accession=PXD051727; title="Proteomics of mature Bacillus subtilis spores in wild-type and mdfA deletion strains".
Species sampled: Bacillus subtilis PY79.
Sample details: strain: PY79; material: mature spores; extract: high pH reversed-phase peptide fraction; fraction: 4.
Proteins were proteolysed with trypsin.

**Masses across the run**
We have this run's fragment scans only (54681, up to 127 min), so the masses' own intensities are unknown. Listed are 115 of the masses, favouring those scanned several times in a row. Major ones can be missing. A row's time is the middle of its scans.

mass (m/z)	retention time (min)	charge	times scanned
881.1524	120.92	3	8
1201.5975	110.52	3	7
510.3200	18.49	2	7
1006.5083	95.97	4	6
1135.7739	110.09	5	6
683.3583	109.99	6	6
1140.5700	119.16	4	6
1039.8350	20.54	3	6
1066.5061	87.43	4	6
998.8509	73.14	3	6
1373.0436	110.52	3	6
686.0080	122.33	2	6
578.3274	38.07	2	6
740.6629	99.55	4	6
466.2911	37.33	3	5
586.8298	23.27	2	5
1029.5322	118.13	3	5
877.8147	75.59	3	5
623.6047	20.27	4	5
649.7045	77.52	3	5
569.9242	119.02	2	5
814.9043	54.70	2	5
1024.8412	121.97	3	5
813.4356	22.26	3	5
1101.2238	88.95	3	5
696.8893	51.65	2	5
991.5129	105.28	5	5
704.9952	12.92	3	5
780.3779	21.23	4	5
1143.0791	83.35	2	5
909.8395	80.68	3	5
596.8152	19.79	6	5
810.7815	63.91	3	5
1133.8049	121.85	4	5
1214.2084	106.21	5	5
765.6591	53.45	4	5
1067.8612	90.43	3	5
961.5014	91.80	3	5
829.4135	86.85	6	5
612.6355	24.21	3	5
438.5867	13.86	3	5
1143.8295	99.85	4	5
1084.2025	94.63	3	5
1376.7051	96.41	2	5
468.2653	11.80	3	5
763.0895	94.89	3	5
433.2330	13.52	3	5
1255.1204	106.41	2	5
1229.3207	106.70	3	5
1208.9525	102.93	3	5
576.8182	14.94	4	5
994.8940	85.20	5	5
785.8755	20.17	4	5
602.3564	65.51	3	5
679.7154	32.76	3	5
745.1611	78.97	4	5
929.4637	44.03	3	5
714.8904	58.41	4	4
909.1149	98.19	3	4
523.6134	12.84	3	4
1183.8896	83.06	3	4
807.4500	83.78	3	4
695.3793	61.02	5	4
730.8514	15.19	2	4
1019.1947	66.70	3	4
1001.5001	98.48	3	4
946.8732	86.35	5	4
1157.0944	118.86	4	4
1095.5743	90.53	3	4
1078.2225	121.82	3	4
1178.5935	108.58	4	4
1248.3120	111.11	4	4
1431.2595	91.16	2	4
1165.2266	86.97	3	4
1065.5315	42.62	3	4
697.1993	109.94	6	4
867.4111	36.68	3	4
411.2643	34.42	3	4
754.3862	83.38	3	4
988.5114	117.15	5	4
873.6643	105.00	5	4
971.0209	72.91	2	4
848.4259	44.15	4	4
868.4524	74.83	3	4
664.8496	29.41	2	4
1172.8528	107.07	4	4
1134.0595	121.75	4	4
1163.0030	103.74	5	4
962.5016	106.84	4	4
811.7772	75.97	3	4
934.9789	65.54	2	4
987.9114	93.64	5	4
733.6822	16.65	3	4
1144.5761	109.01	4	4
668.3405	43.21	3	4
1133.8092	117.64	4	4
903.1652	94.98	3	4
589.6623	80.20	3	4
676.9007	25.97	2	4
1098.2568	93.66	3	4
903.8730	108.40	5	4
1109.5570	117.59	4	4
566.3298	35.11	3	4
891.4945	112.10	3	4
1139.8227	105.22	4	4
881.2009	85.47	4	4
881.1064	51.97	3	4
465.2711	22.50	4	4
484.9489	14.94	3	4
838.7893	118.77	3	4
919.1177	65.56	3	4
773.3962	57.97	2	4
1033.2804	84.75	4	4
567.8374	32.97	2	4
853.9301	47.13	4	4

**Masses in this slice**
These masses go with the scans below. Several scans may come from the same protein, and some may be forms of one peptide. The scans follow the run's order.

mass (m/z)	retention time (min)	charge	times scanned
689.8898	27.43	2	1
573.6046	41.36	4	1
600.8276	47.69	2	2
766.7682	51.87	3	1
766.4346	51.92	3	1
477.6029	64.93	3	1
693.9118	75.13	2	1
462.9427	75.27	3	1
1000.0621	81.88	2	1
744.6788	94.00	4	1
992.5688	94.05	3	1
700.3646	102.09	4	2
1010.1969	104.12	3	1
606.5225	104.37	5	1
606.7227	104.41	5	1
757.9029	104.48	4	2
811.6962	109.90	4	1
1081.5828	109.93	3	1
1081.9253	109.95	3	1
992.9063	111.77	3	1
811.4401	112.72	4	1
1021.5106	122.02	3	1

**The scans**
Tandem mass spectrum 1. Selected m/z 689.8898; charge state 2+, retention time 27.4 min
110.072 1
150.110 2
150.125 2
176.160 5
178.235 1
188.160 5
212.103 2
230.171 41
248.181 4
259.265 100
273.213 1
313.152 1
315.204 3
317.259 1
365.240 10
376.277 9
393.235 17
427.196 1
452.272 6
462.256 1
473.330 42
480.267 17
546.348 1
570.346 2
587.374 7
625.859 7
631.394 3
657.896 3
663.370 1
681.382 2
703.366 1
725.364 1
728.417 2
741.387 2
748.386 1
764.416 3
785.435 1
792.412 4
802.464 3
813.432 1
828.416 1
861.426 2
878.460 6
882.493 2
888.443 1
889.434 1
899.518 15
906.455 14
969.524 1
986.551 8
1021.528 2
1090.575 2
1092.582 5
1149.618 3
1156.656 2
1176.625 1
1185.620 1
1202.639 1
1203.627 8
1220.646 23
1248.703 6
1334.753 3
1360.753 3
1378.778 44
Assigned peaks:
ion	m/z
whole tag	230.17
int(PNT)	313.15
a1	365.24
y1	376.28
b1	393.24
int(PNTN)	427.20
a2	452.27
b2-H2O	462.26
y2	473.33
b2	480.27
y3-NH3	570.35
y3	587.37
precursor-NH3(2+)	681.38
a5	764.42
y5-NH3	785.44
b5	792.41
y5	802.46
a6	878.46
y6-NH3	882.49
b6-H2O	888.44
b6-NH3	889.43
y6	899.52
b6	906.46
y7-NH3	969.52
y7	986.55
precursor	1378.78
Match: [TMT6plex]-YSPNTNPK[TMT6plex]
Confidence in the match: 0.99
Alternative assignments: none

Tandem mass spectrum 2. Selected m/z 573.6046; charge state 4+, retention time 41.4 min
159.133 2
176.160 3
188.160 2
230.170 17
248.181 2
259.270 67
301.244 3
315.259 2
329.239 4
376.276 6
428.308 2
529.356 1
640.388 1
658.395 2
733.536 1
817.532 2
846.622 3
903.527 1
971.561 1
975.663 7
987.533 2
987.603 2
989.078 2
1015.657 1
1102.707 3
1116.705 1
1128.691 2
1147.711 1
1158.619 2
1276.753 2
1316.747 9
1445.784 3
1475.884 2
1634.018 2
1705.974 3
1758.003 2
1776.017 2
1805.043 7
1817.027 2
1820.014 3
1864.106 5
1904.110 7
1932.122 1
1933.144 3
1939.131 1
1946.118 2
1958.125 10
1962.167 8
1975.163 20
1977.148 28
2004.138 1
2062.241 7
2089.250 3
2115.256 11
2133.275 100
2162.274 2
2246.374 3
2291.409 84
Assigned peaks:
ion	m/z
whole tag	230.17
a1	301.24
b1	329.24
y1	376.28
b2	428.31
b3	529.36
b4-H2O	640.39
b4	658.40
y2	733.54
y3	846.62
y4	975.66
b5	1015.66
y6	1147.71
y7	1276.75
b8	1316.75
b9	1445.78
y8	1634.02
y10	1864.11
precursor	2291.41
Match: [TMT6plex]-VVTEK[TMT6plex]EGDELK[TMT6plex]K[TMT6plex]
Confidence in the match: 0.90
Alternative assignments: none

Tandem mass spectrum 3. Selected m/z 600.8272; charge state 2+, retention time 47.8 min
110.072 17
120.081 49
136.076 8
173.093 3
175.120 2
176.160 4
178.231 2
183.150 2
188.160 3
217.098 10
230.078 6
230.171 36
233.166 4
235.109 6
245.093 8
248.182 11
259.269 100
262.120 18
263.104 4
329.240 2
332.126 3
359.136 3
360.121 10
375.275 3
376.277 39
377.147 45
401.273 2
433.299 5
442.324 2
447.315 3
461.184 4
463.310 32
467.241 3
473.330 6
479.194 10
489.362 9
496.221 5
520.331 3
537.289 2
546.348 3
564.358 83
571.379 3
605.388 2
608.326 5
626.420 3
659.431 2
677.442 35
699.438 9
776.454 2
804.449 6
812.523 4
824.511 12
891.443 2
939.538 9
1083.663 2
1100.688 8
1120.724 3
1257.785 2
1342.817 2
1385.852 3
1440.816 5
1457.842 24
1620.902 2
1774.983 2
Assigned peaks:
ion	m/z
immonium F	120.08
int(ND)	230.08
whole tag	230.17
int(DF-CO)	235.11
b2-NH3	245.09
b2	262.12
int(DF)	263.10
b3-H2O	359.14
b3-NH3	360.12
y1	376.28
b3	377.15
y2	463.31
y3-H2O	546.35
y3	564.36
y4-H2O	659.43
y4	677.44
y5	824.51
y6	939.54
Match: FNDFITSK[TMT6plex]
Confidence in the match: 0.99
Alternative assignments: none

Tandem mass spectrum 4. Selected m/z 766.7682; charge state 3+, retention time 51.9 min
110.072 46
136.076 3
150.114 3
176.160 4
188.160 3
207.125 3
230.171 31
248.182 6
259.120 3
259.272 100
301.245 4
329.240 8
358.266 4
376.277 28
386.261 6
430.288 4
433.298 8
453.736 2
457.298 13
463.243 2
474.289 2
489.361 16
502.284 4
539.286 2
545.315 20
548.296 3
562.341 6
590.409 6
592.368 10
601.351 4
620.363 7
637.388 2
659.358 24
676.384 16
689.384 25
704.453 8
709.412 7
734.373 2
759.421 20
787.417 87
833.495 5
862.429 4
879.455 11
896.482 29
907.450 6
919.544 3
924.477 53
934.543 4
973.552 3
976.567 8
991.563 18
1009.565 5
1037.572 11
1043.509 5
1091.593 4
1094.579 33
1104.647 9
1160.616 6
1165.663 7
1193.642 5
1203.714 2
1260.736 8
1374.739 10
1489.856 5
Assigned peaks:
ion	m/z
immonium H	110.07
whole tag	230.17
a1	301.25
b1	329.24
y1-H2O	358.27
y1	376.28
b2	430.29
b6-H2O(2+)	453.74
y2	489.36
b8-NH3(2+)	539.29
b3	545.32
y3	590.41
b4	659.36
y4	704.45
a5	759.42
b5	787.42
y5	833.50
a6	896.48
b6-NH3	907.45
b6	924.48
y6	934.54
y7-H2O	973.55
y7	991.56
b8	1094.58
y8	1104.65
a9	1165.66
b9	1193.64
y9	1203.71
y10	1260.74
Match: [TMT6plex]-VTDNQHIGVIGTENTIK[TMT6plex] selected as M+1
Confidence in the match: 0.99
Alternative assignments: none

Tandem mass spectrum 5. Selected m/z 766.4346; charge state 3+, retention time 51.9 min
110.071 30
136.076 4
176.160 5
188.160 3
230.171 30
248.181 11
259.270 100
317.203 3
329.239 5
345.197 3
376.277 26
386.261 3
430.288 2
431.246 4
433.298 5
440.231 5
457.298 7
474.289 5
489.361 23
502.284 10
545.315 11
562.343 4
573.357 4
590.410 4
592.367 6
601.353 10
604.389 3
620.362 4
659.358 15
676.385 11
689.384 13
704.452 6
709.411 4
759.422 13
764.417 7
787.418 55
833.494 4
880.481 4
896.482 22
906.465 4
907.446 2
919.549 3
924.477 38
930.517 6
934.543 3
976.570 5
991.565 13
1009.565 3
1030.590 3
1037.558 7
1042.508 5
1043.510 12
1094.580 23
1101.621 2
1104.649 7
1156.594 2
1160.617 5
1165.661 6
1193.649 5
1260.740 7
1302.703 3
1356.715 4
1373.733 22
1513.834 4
Assigned peaks:
ion	m/z
immonium H	110.07
whole tag	230.17
b1	329.24
y1	376.28
b2	430.29
y2	489.36
b3	545.32
y3	590.41
b4	659.36
y4	704.45
a5	759.42
b5	787.42
y5	833.49
a6	896.48
b6-H2O	906.47
b6-NH3	907.45
b6	924.48
y6	934.54
y7	991.57
a7	1009.57
b7	1037.56
b8	1094.58
y8	1104.65
a9	1165.66
b9	1193.65
y10	1260.74
Match: [TMT6plex]-VTDNQHIGVIGTENTIK[TMT6plex]
Confidence in the match: 0.99
Alternative assignments: none

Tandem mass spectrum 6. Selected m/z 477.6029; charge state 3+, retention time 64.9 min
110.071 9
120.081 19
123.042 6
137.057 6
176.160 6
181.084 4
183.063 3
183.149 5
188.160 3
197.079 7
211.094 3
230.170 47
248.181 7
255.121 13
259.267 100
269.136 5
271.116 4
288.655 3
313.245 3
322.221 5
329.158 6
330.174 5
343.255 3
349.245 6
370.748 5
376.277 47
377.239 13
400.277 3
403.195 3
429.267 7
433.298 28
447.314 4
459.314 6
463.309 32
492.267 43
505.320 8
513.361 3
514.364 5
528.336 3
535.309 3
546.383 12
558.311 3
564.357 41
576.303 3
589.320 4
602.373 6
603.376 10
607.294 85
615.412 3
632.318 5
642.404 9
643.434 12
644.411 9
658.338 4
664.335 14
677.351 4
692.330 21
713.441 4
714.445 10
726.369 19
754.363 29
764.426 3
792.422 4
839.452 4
Compared with scan 3, this peptide measures about 230.15 Da heavier. Recurring here: that scan's y1, y2 and y3. Shifted by that mass: scan 3's b2 to 492.27, b3 to 607.29.
Assigned peaks:
ion	m/z
immonium F	120.08
whole tag	230.17
a1	349.25
y1	376.28
b1	377.24
y2	463.31
b2	492.27
y3	564.36
b3	607.29
a4	726.37
b4	754.36
Match: [TMT6plex]-FN[Deamidated]DFITSK[TMT6plex]
Confidence in the match: 0.99
Alternative assignments: none

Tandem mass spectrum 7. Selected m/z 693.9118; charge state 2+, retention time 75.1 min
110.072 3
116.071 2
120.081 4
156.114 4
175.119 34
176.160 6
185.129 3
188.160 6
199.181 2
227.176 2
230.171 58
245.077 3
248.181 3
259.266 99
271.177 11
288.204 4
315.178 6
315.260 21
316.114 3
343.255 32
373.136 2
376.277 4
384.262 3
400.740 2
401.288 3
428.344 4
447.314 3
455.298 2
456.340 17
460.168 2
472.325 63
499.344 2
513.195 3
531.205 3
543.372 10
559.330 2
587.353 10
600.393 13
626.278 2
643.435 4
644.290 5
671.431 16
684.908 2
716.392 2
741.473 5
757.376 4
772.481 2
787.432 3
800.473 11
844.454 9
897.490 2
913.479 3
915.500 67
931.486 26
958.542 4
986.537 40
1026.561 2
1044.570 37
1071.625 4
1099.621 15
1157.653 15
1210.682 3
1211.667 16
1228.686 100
Assigned peaks:
ion	m/z
y1	175.12
int(AL)	185.13
int(LL-CO)	199.18
int(LL)	227.18
whole tag	230.17
int(ED)	245.08
y2-NH3	271.18
y2	288.20
a1	315.26
int(AED)	316.11
b1	343.26
int(GAED)	373.14
y3-NH3	384.26
y3	401.29
a2	428.34
y4-NH3	455.30
b2	456.34
y4	472.33
b3	543.37
y5	587.35
b4	600.39
a5	643.44
b5	671.43
precursor-H2O(2+)	684.91
y6	716.39
a6	772.48
y7	787.43
b6	800.47
y8	844.45
b7-H2O	897.49
y9-H2O	913.48
b7	915.50
y9	931.49
a8	958.54
b8	986.54
y10-H2O	1026.56
y10	1044.57
a9	1071.63
b9	1099.62
Match: [TMT6plex]-LLSGAEDALLR
Confidence in the match: 0.99
Alternative assignments: none

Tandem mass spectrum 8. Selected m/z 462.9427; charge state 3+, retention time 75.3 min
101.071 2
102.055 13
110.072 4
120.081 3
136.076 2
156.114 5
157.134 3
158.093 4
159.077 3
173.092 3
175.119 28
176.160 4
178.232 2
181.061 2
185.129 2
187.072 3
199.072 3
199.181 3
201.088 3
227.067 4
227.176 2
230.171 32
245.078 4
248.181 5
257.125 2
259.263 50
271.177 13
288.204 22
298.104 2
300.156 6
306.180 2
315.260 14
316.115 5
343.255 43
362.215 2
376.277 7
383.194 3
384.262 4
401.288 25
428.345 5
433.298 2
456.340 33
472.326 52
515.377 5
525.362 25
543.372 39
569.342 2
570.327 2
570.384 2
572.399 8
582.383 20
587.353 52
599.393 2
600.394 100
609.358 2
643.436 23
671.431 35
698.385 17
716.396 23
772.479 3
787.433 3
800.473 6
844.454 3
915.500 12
Same neutral mass as scan 7, at another charge and at about the same time. Shared peaks include scan 7's y1, y2, y3, y4, y5, y6, y7 and y8.
Assigned peaks:
ion	m/z
immonium E	102.06
int(AL-CO)	157.13
y1-NH3	158.09
int(DA-CO)	159.08
int(AE-CO)	173.09
y1	175.12
int(AL)	185.13
int(DA)	187.07
int(LL-CO)	199.18
int(AE)	201.09
int(ED-H2O)	227.07
int(LL)	227.18
whole tag	230.17
int(ED)	245.08
y2-NH3	271.18
y2	288.20
int(AED-H2O)	298.10
int(DAL)	300.16
a1	315.26
int(AED)	316.12
b1	343.26
y3-NH3	384.26
y3	401.29
a2	428.35
b2	456.34
y4	472.33
a3	515.38
b3-H2O	525.36
b3	543.37
y5-H2O	569.34
y5-NH3	570.33
a4	572.40
b4-H2O	582.38
y5	587.35
b4	600.39
a5	643.44
b5	671.43
y6-H2O	698.39
y6	716.40
a6	772.48
y7	787.43
b6	800.47
y8	844.45
b7	915.50
Match: [TMT6plex]-LLSGAEDALLR
Confidence in the match: 0.99
Alternative assignments: none

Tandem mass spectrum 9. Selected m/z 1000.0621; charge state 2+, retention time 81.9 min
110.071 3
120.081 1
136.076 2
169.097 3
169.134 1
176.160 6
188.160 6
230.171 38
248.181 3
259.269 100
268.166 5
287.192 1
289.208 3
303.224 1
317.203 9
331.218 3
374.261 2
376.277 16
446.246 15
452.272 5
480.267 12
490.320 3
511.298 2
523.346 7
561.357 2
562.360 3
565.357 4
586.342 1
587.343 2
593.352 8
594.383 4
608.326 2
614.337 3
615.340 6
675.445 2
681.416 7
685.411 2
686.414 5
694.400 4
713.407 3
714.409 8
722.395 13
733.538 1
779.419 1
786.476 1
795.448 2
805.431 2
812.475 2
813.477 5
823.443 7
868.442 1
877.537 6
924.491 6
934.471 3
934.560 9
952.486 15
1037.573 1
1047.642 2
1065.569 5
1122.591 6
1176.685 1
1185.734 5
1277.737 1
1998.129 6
Assigned peaks:
ion	m/z
immonium F	120.08
immonium Y	136.08
whole tag	230.17
int(LGP)	268.17
a1	289.21
b1	317.20
y1	376.28
a2	452.27
b2	480.27
y2	523.35
a3	565.36
b3	593.35
y3	594.38
y4	681.42
a4	694.40
b4	722.40
a5	795.45
b5-H2O	805.43
b5	823.44
y6	877.54
a6	924.49
b6-H2O	934.47
y7	934.56
b6	952.49
a7	1037.57
y8	1047.64
b7	1065.57
b8	1122.59
y9	1176.69
y10	1277.74
Match: [TMT6plex]-SYLETELGPVSAFK[TMT6plex]
Confidence in the match: 0.99
Alternative assignments: none

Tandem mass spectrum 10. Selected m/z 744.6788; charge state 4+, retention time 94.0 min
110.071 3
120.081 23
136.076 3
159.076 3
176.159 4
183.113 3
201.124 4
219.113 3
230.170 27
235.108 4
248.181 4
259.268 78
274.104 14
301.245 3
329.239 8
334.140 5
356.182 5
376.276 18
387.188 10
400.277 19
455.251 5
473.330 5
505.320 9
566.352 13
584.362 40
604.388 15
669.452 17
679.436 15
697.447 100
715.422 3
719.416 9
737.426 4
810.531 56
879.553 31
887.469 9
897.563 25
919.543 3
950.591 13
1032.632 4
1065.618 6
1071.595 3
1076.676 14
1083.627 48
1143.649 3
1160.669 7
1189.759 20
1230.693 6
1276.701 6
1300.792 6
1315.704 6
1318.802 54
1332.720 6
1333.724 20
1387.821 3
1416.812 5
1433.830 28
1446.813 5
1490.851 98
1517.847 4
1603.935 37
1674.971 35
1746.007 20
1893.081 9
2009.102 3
Assigned peaks:
ion	m/z
immonium F	120.08
int(SA)	159.08
int(SI-H2O)	183.11
int(SI)	201.12
int(FA)	219.11
whole tag	230.17
int(SAD)	274.10
a1	301.25
b1	329.24
int(ADF)	334.14
y1	376.28
int(LSAD)	387.19
b2	400.28
y2	505.32
b4-H2O	566.35
b4	584.36
y3	604.39
a5	669.45
b5-H2O	679.44
b5	697.45
int(N[Deamidated]EIK[TMT6plex])	715.42
y4	719.42
b6	810.53
b7-H2O	879.55
b7	897.56
b8-H2O	950.59
b9-H2O	1065.62
y5	1076.68
b9	1083.63
y6	1189.76
b10	1230.69
y7-H2O	1300.79
y7	1318.80
y8-NH3	1416.81
y8	1433.83
y9	1490.85
y10	1603.94
y11	1674.97
y12	1746.01
y13	1893.08
Match: [TMT6plex]-VAPSILSADFAALGN[Deamidated]EIK[TMT6plex]DVEK[TMT6plex]
Confidence in the match: 0.98
Alternative assignments: none

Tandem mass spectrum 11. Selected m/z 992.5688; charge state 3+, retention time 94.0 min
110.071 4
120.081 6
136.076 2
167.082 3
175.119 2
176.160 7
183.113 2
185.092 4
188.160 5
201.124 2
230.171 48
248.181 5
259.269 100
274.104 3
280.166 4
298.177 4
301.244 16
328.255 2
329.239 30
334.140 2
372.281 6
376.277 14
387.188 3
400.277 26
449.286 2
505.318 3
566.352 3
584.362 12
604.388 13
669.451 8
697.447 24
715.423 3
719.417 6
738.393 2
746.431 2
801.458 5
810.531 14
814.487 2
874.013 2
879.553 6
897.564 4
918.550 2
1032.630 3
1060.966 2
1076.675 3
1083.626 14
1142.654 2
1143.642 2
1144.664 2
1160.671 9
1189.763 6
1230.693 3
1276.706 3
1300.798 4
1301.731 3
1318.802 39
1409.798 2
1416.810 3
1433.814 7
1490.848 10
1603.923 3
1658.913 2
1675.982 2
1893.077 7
The same neutral mass as scan 10, at another charge and at about the same time. Shared peaks include scan 10's y3, y4, y5, y6, y7, y9, y10 and y13.
Assigned peaks:
ion	m/z
immonium F	120.08
int(PS-H2O)	167.08
int(SI-H2O)	183.11
int(PS)	185.09
int(SI)	201.12
whole tag	230.17
int(SAD)	274.10
int(PSI-H2O)	280.17
int(PSI)	298.18
a1	301.24
b1	329.24
int(ADF)	334.14
a2	372.28
y1	376.28
int(LSAD)	387.19
b2	400.28
y2	505.32
b4-H2O	566.35
b4	584.36
y3	604.39
a5	669.45
b5	697.45
int(N[Deamidated]EIK[TMT6plex])	715.42
y4	719.42
b6	810.53
b7-H2O	879.55
b7	897.56
y5	1076.68
b9	1083.63
y6	1189.76
b10	1230.69
y7-H2O	1300.80
b11	1301.73
y7	1318.80
y8-NH3	1416.81
y9	1490.85
y10	1603.92
y13	1893.08
Match: [TMT6plex]-VAPSILSADFAALGN[Deamidated]EIK[TMT6plex]DVEK[TMT6plex]
Confidence in the match: 0.99
Alternative assignments: none

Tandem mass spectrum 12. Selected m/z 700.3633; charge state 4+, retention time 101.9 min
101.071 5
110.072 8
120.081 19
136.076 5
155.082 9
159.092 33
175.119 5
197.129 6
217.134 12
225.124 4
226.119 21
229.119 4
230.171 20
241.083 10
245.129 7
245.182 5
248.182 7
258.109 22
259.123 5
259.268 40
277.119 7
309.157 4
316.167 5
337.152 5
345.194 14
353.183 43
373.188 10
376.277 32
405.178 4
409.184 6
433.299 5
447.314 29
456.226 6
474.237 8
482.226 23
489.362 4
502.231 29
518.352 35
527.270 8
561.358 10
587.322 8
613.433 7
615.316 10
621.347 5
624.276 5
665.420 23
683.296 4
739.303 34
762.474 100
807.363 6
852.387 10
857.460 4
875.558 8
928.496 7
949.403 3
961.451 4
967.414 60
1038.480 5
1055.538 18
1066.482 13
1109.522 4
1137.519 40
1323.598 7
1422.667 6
Assigned peaks:
ion	m/z
immonium H	110.07
immonium F	120.08
int(PG)	155.08
immonium W	159.09
int(VP)	197.13
int(PF-CO)	217.13
int(PGA)	226.12
int(DI)	229.12
whole tag	230.17
int(PF)	245.13
int(FE)	277.12
int(PFA)	316.17
int(PGAF)	373.19
y1	376.28
int(GAFE)	405.18
b4	409.18
y2	447.31
int(PGAFE)	502.23
y3	518.35
int(PGAFEI)	615.32
b6	624.28
y4	665.42
b7	739.30
y5	762.47
b8	852.39
y6	875.56
b9-H2O	949.40
b9	967.41
b10	1066.48
a11	1109.52
b11	1137.52
b12	1323.60
b13	1422.67
Match: HGVDTNDIDVAWVPGAFEIPFAAK[TMT6plex]
Confidence in the match: 0.99
Alternative assignments: none

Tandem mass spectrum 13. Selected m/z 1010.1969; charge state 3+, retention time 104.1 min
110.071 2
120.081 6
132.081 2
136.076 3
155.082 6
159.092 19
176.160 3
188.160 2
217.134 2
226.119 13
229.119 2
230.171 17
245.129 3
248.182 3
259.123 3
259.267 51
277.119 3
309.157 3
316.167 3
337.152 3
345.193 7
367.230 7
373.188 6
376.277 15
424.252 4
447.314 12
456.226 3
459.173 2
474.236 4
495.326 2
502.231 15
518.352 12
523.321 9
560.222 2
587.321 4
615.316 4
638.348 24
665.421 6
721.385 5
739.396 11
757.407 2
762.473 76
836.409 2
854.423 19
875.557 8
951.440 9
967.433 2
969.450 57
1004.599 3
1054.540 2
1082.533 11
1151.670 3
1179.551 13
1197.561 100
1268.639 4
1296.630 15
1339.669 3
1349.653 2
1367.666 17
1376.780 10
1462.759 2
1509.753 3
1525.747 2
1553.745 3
Against scan 12, this peptide measures about 230.14 Da heavier. The peaks in common include that scan's y1, y2, y3, y4, y5 and y6. Moved by the same mass: that scan's b6 to 854.42, b7 to 969.45, b8 to 1082.53, b9 to 1197.56, b10 to 1296.63.
Assigned peaks:
ion	m/z
immonium H	110.07
immonium F	120.08
int(PG)	155.08
immonium W	159.09
int(PF-CO)	217.13
int(PGA)	226.12
int(DI)	229.12
whole tag	230.17
int(PF)	245.13
int(FE)	277.12
int(PFA)	316.17
b1	367.23
int(PGAF)	373.19
y1	376.28
b2	424.25
y2	447.31
int(N[Deamidated]DID)	459.17
a3	495.33
int(PGAFE)	502.23
y3	518.35
b3	523.32
int(PGAFEI)	615.32
b4	638.35
y4	665.42
b5-H2O	721.39
b5	739.40
y5	762.47
b6-H2O	836.41
b6	854.42
y6	875.56
b7-H2O	951.44
b7	969.45
y7	1004.60
a8	1054.54
b8	1082.53
y8	1151.67
b9-H2O	1179.55
b9	1197.56
a10	1268.64
b10	1296.63
a11	1339.67
b11-H2O	1349.65
b11	1367.67
y11	1376.78
a12	1525.75
b12	1553.75
Match: [TMT6plex]-HGVDTN[Deamidated]DIDVAWVPGAFEIPFAAK[TMT6plex]
Confidence in the match: 0.99
Alternative assignments: none

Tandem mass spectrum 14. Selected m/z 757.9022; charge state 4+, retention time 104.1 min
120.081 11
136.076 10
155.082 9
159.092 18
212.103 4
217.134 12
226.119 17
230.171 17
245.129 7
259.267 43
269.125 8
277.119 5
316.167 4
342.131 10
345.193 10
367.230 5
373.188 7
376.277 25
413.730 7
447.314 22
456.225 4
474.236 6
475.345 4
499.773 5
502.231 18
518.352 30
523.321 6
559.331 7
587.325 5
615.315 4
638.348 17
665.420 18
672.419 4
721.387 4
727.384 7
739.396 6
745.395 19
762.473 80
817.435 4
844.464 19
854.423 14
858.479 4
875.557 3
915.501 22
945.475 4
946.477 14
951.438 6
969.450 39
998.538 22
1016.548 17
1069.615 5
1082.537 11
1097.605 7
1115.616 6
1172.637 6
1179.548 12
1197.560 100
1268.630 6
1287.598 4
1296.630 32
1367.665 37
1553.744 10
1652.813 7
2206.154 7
The same neutral mass as scan 13, in a different charge state and at about the same time. The peaks in common include that scan's b11, b12, y1, y2, y3, y4, y5 and y6.
Assigned peaks:
ion	m/z
immonium F	120.08
int(PG)	155.08
immonium W	159.09
int(PF-CO)	217.13
int(PGA)	226.12
whole tag	230.17
int(PF)	245.13
int(FE)	277.12
int(PFA)	316.17
b1	367.23
int(PGAF)	373.19
y1	376.28
y2	447.31
int(PGAFE)	502.23
y3	518.35
b3	523.32
int(PGAFEI)	615.32
b4	638.35
y4	665.42
b5-H2O	721.39
b5	739.40
y5	762.47
b6	854.42
y14-NH3(2+)	858.48
y6	875.56
b7-H2O	951.44
b7	969.45
b8	1082.54
b9-H2O	1179.55
b9	1197.56
a10	1268.63
b10	1296.63
b11	1367.67
b12	1553.74
b13	1652.81
Match: [TMT6plex]-HGVDTN[Deamidated]DIDVAWVPGAFEIPFAAK[TMT6plex]
Confidence in the match: 0.99
Alternative assignments: none

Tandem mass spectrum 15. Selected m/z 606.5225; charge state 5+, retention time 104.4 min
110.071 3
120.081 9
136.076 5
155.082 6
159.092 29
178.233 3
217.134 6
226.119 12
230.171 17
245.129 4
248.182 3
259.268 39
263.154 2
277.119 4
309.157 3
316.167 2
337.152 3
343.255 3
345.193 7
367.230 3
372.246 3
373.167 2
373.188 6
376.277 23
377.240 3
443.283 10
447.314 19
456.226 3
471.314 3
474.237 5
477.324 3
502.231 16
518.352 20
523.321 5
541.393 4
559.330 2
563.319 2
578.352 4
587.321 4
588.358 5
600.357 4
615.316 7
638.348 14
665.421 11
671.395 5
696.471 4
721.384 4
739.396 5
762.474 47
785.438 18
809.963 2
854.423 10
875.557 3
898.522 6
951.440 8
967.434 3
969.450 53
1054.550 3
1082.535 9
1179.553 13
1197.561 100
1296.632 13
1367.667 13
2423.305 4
Same neutral mass as scan 14, at another charge and at about the same time. Recurring here: scan 14's b10, b11, y1, y2, y3, y4, y5 and y6.
Assigned peaks:
ion	m/z
immonium H	110.07
immonium F	120.08
int(PG)	155.08
immonium W	159.09
int(PF-CO)	217.13
int(PGA)	226.12
whole tag	230.17
int(PF)	245.13
int(FE)	277.12
int(PFA)	316.17
b1	367.23
int(PGAF)	373.19
y1	376.28
y2	447.31
int(PGAFE)	502.23
y3	518.35
b3	523.32
int(PGAFEI)	615.32
b4	638.35
y4	665.42
b5-H2O	721.38
b5	739.40
y5	762.47
b6	854.42
y6	875.56
b7-H2O	951.44
b7	969.45
b8	1082.54
b9-H2O	1179.55
b9	1197.56
b10	1296.63
b11	1367.67
Match: [TMT6plex]-HGVDTN[Deamidated]DIDVAWVPGAFEIPFAAK[TMT6plex]
Confidence in the match: 0.99
Alternative assignments: none

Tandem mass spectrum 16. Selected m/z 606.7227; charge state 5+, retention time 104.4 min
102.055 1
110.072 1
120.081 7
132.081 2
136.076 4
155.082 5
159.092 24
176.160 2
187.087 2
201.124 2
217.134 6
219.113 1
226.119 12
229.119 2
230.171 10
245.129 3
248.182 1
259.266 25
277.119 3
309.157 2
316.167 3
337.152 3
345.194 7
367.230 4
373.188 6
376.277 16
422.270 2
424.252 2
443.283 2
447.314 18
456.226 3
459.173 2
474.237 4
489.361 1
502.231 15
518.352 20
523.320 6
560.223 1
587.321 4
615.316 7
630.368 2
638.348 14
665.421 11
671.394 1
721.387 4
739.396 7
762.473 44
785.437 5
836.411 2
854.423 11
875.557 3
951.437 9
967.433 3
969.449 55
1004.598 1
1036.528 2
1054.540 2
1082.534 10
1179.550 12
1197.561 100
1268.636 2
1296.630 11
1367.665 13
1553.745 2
Assigned peaks:
ion	m/z
immonium E	102.06
immonium H	110.07
immonium F	120.08
int(PG)	155.08
immonium W	159.09
int(DI-CO)	201.12
int(PF-CO)	217.13
int(AF)	219.11
int(PGA)	226.12
int(DI)	229.12
whole tag	230.17
int(PF)	245.13
int(FE)	277.12
int(PFA)	316.17
b1	367.23
int(PGAF)	373.19
y1	376.28
b2	424.25
y2	447.31
int(N[Deamidated]DID)	459.17
int(PGAFE)	502.23
y3	518.35
b3	523.32
int(PGAFEI)	615.32
b4	638.35
y4	665.42
b5-H2O	721.39
b5	739.40
y5	762.47
b6-H2O	836.41
b6	854.42
y6	875.56
b7-H2O	951.44
b7	969.45
y7	1004.60
a8	1054.54
b8	1082.53
b9-H2O	1179.55
b9	1197.56
a10	1268.64
b10	1296.63
b11	1367.67
b12	1553.75
Match: [TMT6plex]-HGVDTN[Deamidated]DIDVAWVPGAFEIPFAAK[TMT6plex] selected as M+1
Confidence in the match: 0.90
Alternative assignments: none

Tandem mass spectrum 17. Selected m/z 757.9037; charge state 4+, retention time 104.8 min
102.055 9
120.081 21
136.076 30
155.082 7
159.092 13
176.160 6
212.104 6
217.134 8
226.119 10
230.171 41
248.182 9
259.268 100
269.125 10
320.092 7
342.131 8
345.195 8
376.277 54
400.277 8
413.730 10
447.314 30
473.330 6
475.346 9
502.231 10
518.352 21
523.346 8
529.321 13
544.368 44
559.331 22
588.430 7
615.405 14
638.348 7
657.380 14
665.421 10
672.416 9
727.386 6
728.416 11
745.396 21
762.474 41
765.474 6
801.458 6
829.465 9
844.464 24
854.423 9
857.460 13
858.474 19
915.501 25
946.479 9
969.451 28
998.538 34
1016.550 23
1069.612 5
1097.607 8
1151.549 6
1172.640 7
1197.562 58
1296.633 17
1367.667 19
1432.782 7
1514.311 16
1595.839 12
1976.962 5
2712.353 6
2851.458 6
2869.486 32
The same precursor as scan 14. The peaks in common include that scan's b9, b10, b11, y1, y2, y3, y4 and y5.
Assigned peaks:
ion	m/z
immonium E	102.06
immonium F	120.08
immonium W	159.09
int(PGA)	226.12
whole tag	230.17
y1	376.28
y2	447.31
int(PGAFE)	502.23
y3	518.35
b4	638.35
y4	665.42
y5	762.47
b6	854.42
y14-NH3(2+)	858.47
b7	969.45
b9	1197.56
b10	1296.63
b11	1367.67
Match: [TMT6plex]-HGVDTN[Deamidated]DIDVAWVPGAFEIPFAAK[TMT6plex]
Confidence in the match: 0.90
Alternative assignments: none

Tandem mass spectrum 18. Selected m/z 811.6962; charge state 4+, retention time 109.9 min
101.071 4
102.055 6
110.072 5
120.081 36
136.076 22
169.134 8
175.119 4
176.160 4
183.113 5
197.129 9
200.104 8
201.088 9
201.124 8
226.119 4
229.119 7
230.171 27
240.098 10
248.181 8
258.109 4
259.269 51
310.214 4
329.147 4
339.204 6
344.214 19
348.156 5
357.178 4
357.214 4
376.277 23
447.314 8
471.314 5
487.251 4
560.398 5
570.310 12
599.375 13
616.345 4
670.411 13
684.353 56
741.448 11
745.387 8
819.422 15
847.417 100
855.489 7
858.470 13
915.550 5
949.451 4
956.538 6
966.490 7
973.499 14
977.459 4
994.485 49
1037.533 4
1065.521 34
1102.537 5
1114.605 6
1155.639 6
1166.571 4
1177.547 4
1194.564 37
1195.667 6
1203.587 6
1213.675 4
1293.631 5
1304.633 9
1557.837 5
Assigned peaks:
ion	m/z
immonium Q	101.07
immonium E	102.06
immonium F	120.08
y1	175.12
whole tag	230.17
int(PVI)	310.21
int(EQA)	329.15
b3	471.31
y8(2+)	487.25
b4	599.38
y5	616.35
b5	670.41
b6	741.45
y6	745.39
b7	855.49
y7	858.47
b8	956.54
y8	973.50
y9	1102.54
b10	1114.61
b11-H2O	1195.67
y10	1203.59
b11	1213.68
y11	1304.63
Match: [TMT6plex]-GIAQAANTTGVPVIFGIVTTEN[Deamidated]IEQAIER selected as M+1
Confidence in the match: 0.90
Alternative assignments: none

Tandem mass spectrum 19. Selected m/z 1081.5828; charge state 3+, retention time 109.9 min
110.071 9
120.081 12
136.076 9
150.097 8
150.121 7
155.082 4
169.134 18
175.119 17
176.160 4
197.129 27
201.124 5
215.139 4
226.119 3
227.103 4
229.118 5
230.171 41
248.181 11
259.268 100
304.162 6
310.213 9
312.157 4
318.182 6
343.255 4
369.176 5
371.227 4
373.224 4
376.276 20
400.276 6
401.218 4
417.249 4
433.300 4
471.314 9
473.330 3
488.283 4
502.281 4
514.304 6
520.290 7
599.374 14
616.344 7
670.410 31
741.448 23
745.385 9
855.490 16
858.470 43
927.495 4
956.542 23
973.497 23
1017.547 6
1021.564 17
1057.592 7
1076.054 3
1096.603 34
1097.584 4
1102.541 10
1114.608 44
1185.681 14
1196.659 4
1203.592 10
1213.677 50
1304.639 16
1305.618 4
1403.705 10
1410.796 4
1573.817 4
Assigned peaks:
ion	m/z
immonium F	120.08
int(VP-CO)	169.13
y1	175.12
int(VP)	197.13
int(VT)	201.12
int(N[Deamidated]I)	229.12
whole tag	230.17
y2	304.16
int(PVI)	310.21
int(IFG)	318.18
int(GIVT)	371.23
b2	400.28
y3	417.25
b3	471.31
y4	488.28
int(PVIFG)	514.30
b4	599.37
y5	616.34
b5	670.41
b6	741.45
y6	745.39
b7	855.49
y7	858.47
b8	956.54
y8	973.50
b9	1057.59
b10-H2O	1096.60
b10-NH3	1097.58
y9	1102.54
b10	1114.61
a11	1185.68
b11-NH3	1196.66
y10	1203.59
b11	1213.68
y11	1304.64
y12	1403.71
y14	1573.82
Match: [TMT6plex]-GIAQAANTTGVPVIFGIVTTEN[Deamidated]IEQAIER
Confidence in the match: 0.99
Alternative assignments: none

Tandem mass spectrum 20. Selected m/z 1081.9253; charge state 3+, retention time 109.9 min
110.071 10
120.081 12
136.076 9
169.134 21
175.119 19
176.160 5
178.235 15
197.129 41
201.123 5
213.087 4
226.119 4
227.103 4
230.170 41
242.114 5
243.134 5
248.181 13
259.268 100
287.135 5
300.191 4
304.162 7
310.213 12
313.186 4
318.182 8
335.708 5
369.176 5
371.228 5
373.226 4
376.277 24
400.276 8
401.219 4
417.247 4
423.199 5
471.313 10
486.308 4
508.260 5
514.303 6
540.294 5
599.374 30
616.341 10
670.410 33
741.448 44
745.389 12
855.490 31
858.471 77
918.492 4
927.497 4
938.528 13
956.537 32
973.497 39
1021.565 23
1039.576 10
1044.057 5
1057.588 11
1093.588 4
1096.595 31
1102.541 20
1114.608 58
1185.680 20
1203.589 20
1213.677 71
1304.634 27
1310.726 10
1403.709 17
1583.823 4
Assigned peaks:
ion	m/z
immonium F	120.08
int(VP-CO)	169.13
y1	175.12
int(VP)	197.13
int(VT)	201.12
whole tag	230.17
int(IE)	243.13
y2-NH3	287.14
y2	304.16
int(PVI)	310.21
int(IAQ)	313.19
int(IFG)	318.18
int(GIVT)	371.23
b2	400.28
y3	417.25
b3	471.31
int(PVIFG)	514.30
b4	599.37
y5	616.34
b5	670.41
b6	741.45
y6	745.39
b7	855.49
y7	858.47
b8-H2O	938.53
b8	956.54
y8	973.50
b9-H2O	1039.58
b9	1057.59
y20(2+)	1093.59
b10-H2O	1096.60
y9	1102.54
b10	1114.61
a11	1185.68
y10	1203.59
b11	1213.68
y11	1304.63
b12	1310.73
y12	1403.71
Match: [TMT6plex]-GIAQAANTTGVPVIFGIVTTEN[Deamidated]IEQAIER selected as M+1
Confidence in the match: 0.90
Alternative assignments: none

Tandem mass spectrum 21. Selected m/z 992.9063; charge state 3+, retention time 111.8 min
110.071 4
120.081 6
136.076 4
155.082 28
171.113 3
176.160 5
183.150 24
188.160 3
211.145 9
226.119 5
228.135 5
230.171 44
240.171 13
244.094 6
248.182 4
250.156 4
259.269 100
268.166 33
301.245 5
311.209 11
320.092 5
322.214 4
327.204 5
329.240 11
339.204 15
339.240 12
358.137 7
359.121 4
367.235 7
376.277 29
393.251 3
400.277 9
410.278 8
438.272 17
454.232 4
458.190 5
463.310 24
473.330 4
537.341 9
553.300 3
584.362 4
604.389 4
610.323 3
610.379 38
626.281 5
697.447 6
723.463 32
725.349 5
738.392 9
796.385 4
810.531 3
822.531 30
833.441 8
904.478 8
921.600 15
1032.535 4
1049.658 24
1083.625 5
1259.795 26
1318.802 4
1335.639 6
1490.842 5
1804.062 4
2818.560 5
Assigned peaks:
ion	m/z
immonium F	120.08
whole tag	230.17
a1	301.25
b1	329.24
y1	376.28
b2	400.28
b4	584.36
y3	604.39
b5	697.45
b6	810.53
b9	1083.63
y7	1318.80
y9	1490.84
Match: [TMT6plex]-VAPSILSADFAALGN[Deamidated]EIK[TMT6plex]DVEK[TMT6plex] selected as M+1
Confidence in the match: 0.75
Alternative assignments: [TMT6plex]-VAPSILSADFAALGNEIK[TMT6plex]DVEK[TMT6plex] selected as M+2 (0.15)
The extra dalton could be deamidation or an isotope peak.

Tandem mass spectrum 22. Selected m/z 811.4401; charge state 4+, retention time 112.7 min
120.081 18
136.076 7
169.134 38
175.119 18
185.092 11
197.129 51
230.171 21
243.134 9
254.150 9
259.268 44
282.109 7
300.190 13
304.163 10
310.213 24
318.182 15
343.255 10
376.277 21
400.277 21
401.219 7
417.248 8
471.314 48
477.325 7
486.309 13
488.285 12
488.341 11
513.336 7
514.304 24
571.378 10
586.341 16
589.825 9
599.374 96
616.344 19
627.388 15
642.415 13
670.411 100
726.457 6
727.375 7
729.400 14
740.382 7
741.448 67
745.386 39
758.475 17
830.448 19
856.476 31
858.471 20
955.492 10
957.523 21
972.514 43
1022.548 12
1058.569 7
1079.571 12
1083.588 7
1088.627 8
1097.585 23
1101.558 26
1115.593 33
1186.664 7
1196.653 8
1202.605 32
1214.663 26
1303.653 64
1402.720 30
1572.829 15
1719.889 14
The same neutral mass as scan 19, in a different charge state, but 3 min later. A modification may sit on another residue here, which would move the fragments between the two sites. The peaks in common include that scan's b6, y1, y2, y3, y4, y5, y6 and y7.
Assigned peaks:
ion	m/z
immonium F	120.08
int(VP-CO)	169.13
y1	175.12
int(VP)	197.13
whole tag	230.17
int(IE)	243.13
int(GVP)	254.15
y2	304.16
int(PVI)	310.21
int(IFG)	318.18
b2	400.28
y3	417.25
b3	471.31
y4	488.29
int(PVIFG)	514.30
a4	571.38
b4	599.37
y5	616.34
int(PVIFGI)	627.39
a5	642.42
b5	670.41
y6-H2O	727.38
b6	741.45
y6	745.39
b7	856.48
y7	858.47
y8-NH3	955.49
b8	957.52
y8	972.51
b9	1058.57
b10-H2O	1097.59
y9	1101.56
b10	1115.59
a11	1186.66
b11-H2O	1196.65
y10	1202.61
b11	1214.66
y11	1303.65
y12	1402.72
y14	1572.83
y15	1719.89
Match: [TMT6plex]-GIAQAAN[Deamidated]TTGVPVIFGIVTTENIEQAIER
Confidence in the match: 0.99
Alternative assignments: none

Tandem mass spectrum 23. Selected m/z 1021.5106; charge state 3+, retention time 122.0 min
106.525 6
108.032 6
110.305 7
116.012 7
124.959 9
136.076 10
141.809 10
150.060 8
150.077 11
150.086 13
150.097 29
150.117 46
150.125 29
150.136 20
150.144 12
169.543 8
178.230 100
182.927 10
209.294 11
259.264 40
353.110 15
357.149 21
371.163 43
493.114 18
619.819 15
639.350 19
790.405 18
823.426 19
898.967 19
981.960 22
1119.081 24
Assigned peaks: none made
Match: unidentified

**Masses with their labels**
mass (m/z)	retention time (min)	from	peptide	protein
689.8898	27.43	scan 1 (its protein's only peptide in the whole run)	[TMT6plex]-YSPNTNPK[TMT6plex]	bsaA (rests on one peptide)
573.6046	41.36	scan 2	[TMT6plex]-VVTEK[TMT6plex]EGDELK[TMT6plex]K[TMT6plex]	yutE
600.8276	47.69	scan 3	FNDFITSK[TMT6plex]	ribH
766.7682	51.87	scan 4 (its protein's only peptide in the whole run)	[TMT6plex]-VTDNQHIGVIGTENTIK[TMT6plex] selected as M+1	racE (rests on one peptide)
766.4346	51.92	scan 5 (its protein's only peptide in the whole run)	[TMT6plex]-VTDNQHIGVIGTENTIK[TMT6plex]	racE (rests on one peptide)
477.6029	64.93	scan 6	[TMT6plex]-FN[Deamidated]DFITSK[TMT6plex]	ribH
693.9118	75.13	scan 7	[TMT6plex]-LLSGAEDALLR	ribH
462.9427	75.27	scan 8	[TMT6plex]-LLSGAEDALLR	ribH
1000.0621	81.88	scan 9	[TMT6plex]-SYLETELGPVSAFK[TMT6plex]	yutE
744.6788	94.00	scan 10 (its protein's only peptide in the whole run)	[TMT6plex]-VAPSILSADFAALGN[Deamidated]EIK[TMT6plex]DVEK[TMT6plex]	rpe (rests on one peptide)
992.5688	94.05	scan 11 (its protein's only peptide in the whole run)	[TMT6plex]-VAPSILSADFAALGN[Deamidated]EIK[TMT6plex]DVEK[TMT6plex]	rpe (rests on one peptide)
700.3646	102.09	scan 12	HGVDTNDIDVAWVPGAFEIPFAAK[TMT6plex]	ribH
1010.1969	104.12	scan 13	[TMT6plex]-HGVDTN[Deamidated]DIDVAWVPGAFEIPFAAK[TMT6plex]	ribH
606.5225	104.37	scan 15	[TMT6plex]-HGVDTN[Deamidated]DIDVAWVPGAFEIPFAAK[TMT6plex]	ribH
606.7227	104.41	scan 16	[TMT6plex]-HGVDTN[Deamidated]DIDVAWVPGAFEIPFAAK[TMT6plex] selected as M+1	ribH
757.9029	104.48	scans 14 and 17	[TMT6plex]-HGVDTN[Deamidated]DIDVAWVPGAFEIPFAAK[TMT6plex]	ribH
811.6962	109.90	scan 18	[TMT6plex]-GIAQAANTTGVPVIFGIVTTEN[Deamidated]IEQAIER selected as M+1	ribH
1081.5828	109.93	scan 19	[TMT6plex]-GIAQAANTTGVPVIFGIVTTEN[Deamidated]IEQAIER	ribH
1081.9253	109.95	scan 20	[TMT6plex]-GIAQAANTTGVPVIFGIVTTEN[Deamidated]IEQAIER selected as M+1	ribH
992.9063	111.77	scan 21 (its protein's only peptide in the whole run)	[TMT6plex]-VAPSILSADFAALGN[Deamidated]EIK[TMT6plex]DVEK[TMT6plex] selected as M+1 (uncertain)	rpe (rests on one peptide)
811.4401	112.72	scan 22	[TMT6plex]-GIAQAAN[Deamidated]TTGVPVIFGIVTTENIEQAIER	ribH
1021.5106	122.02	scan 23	no label	-

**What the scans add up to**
- Scans 2 and 9: 2 peptides of Putative RNase YutE (yutE, O32126). These scans cover residues 80-91 and 131-144 of its 144 residues.
- Scans 3, 6, 7, 8, 12, 13, 14, 15, 16, 17, 18, 19, 20 and 22: 4 peptides of 6,7-dimethyl-8-ribityllumazine synthase (ribH, P11998). These scans cover residues 22-64 and 99-127 of its 154 residues.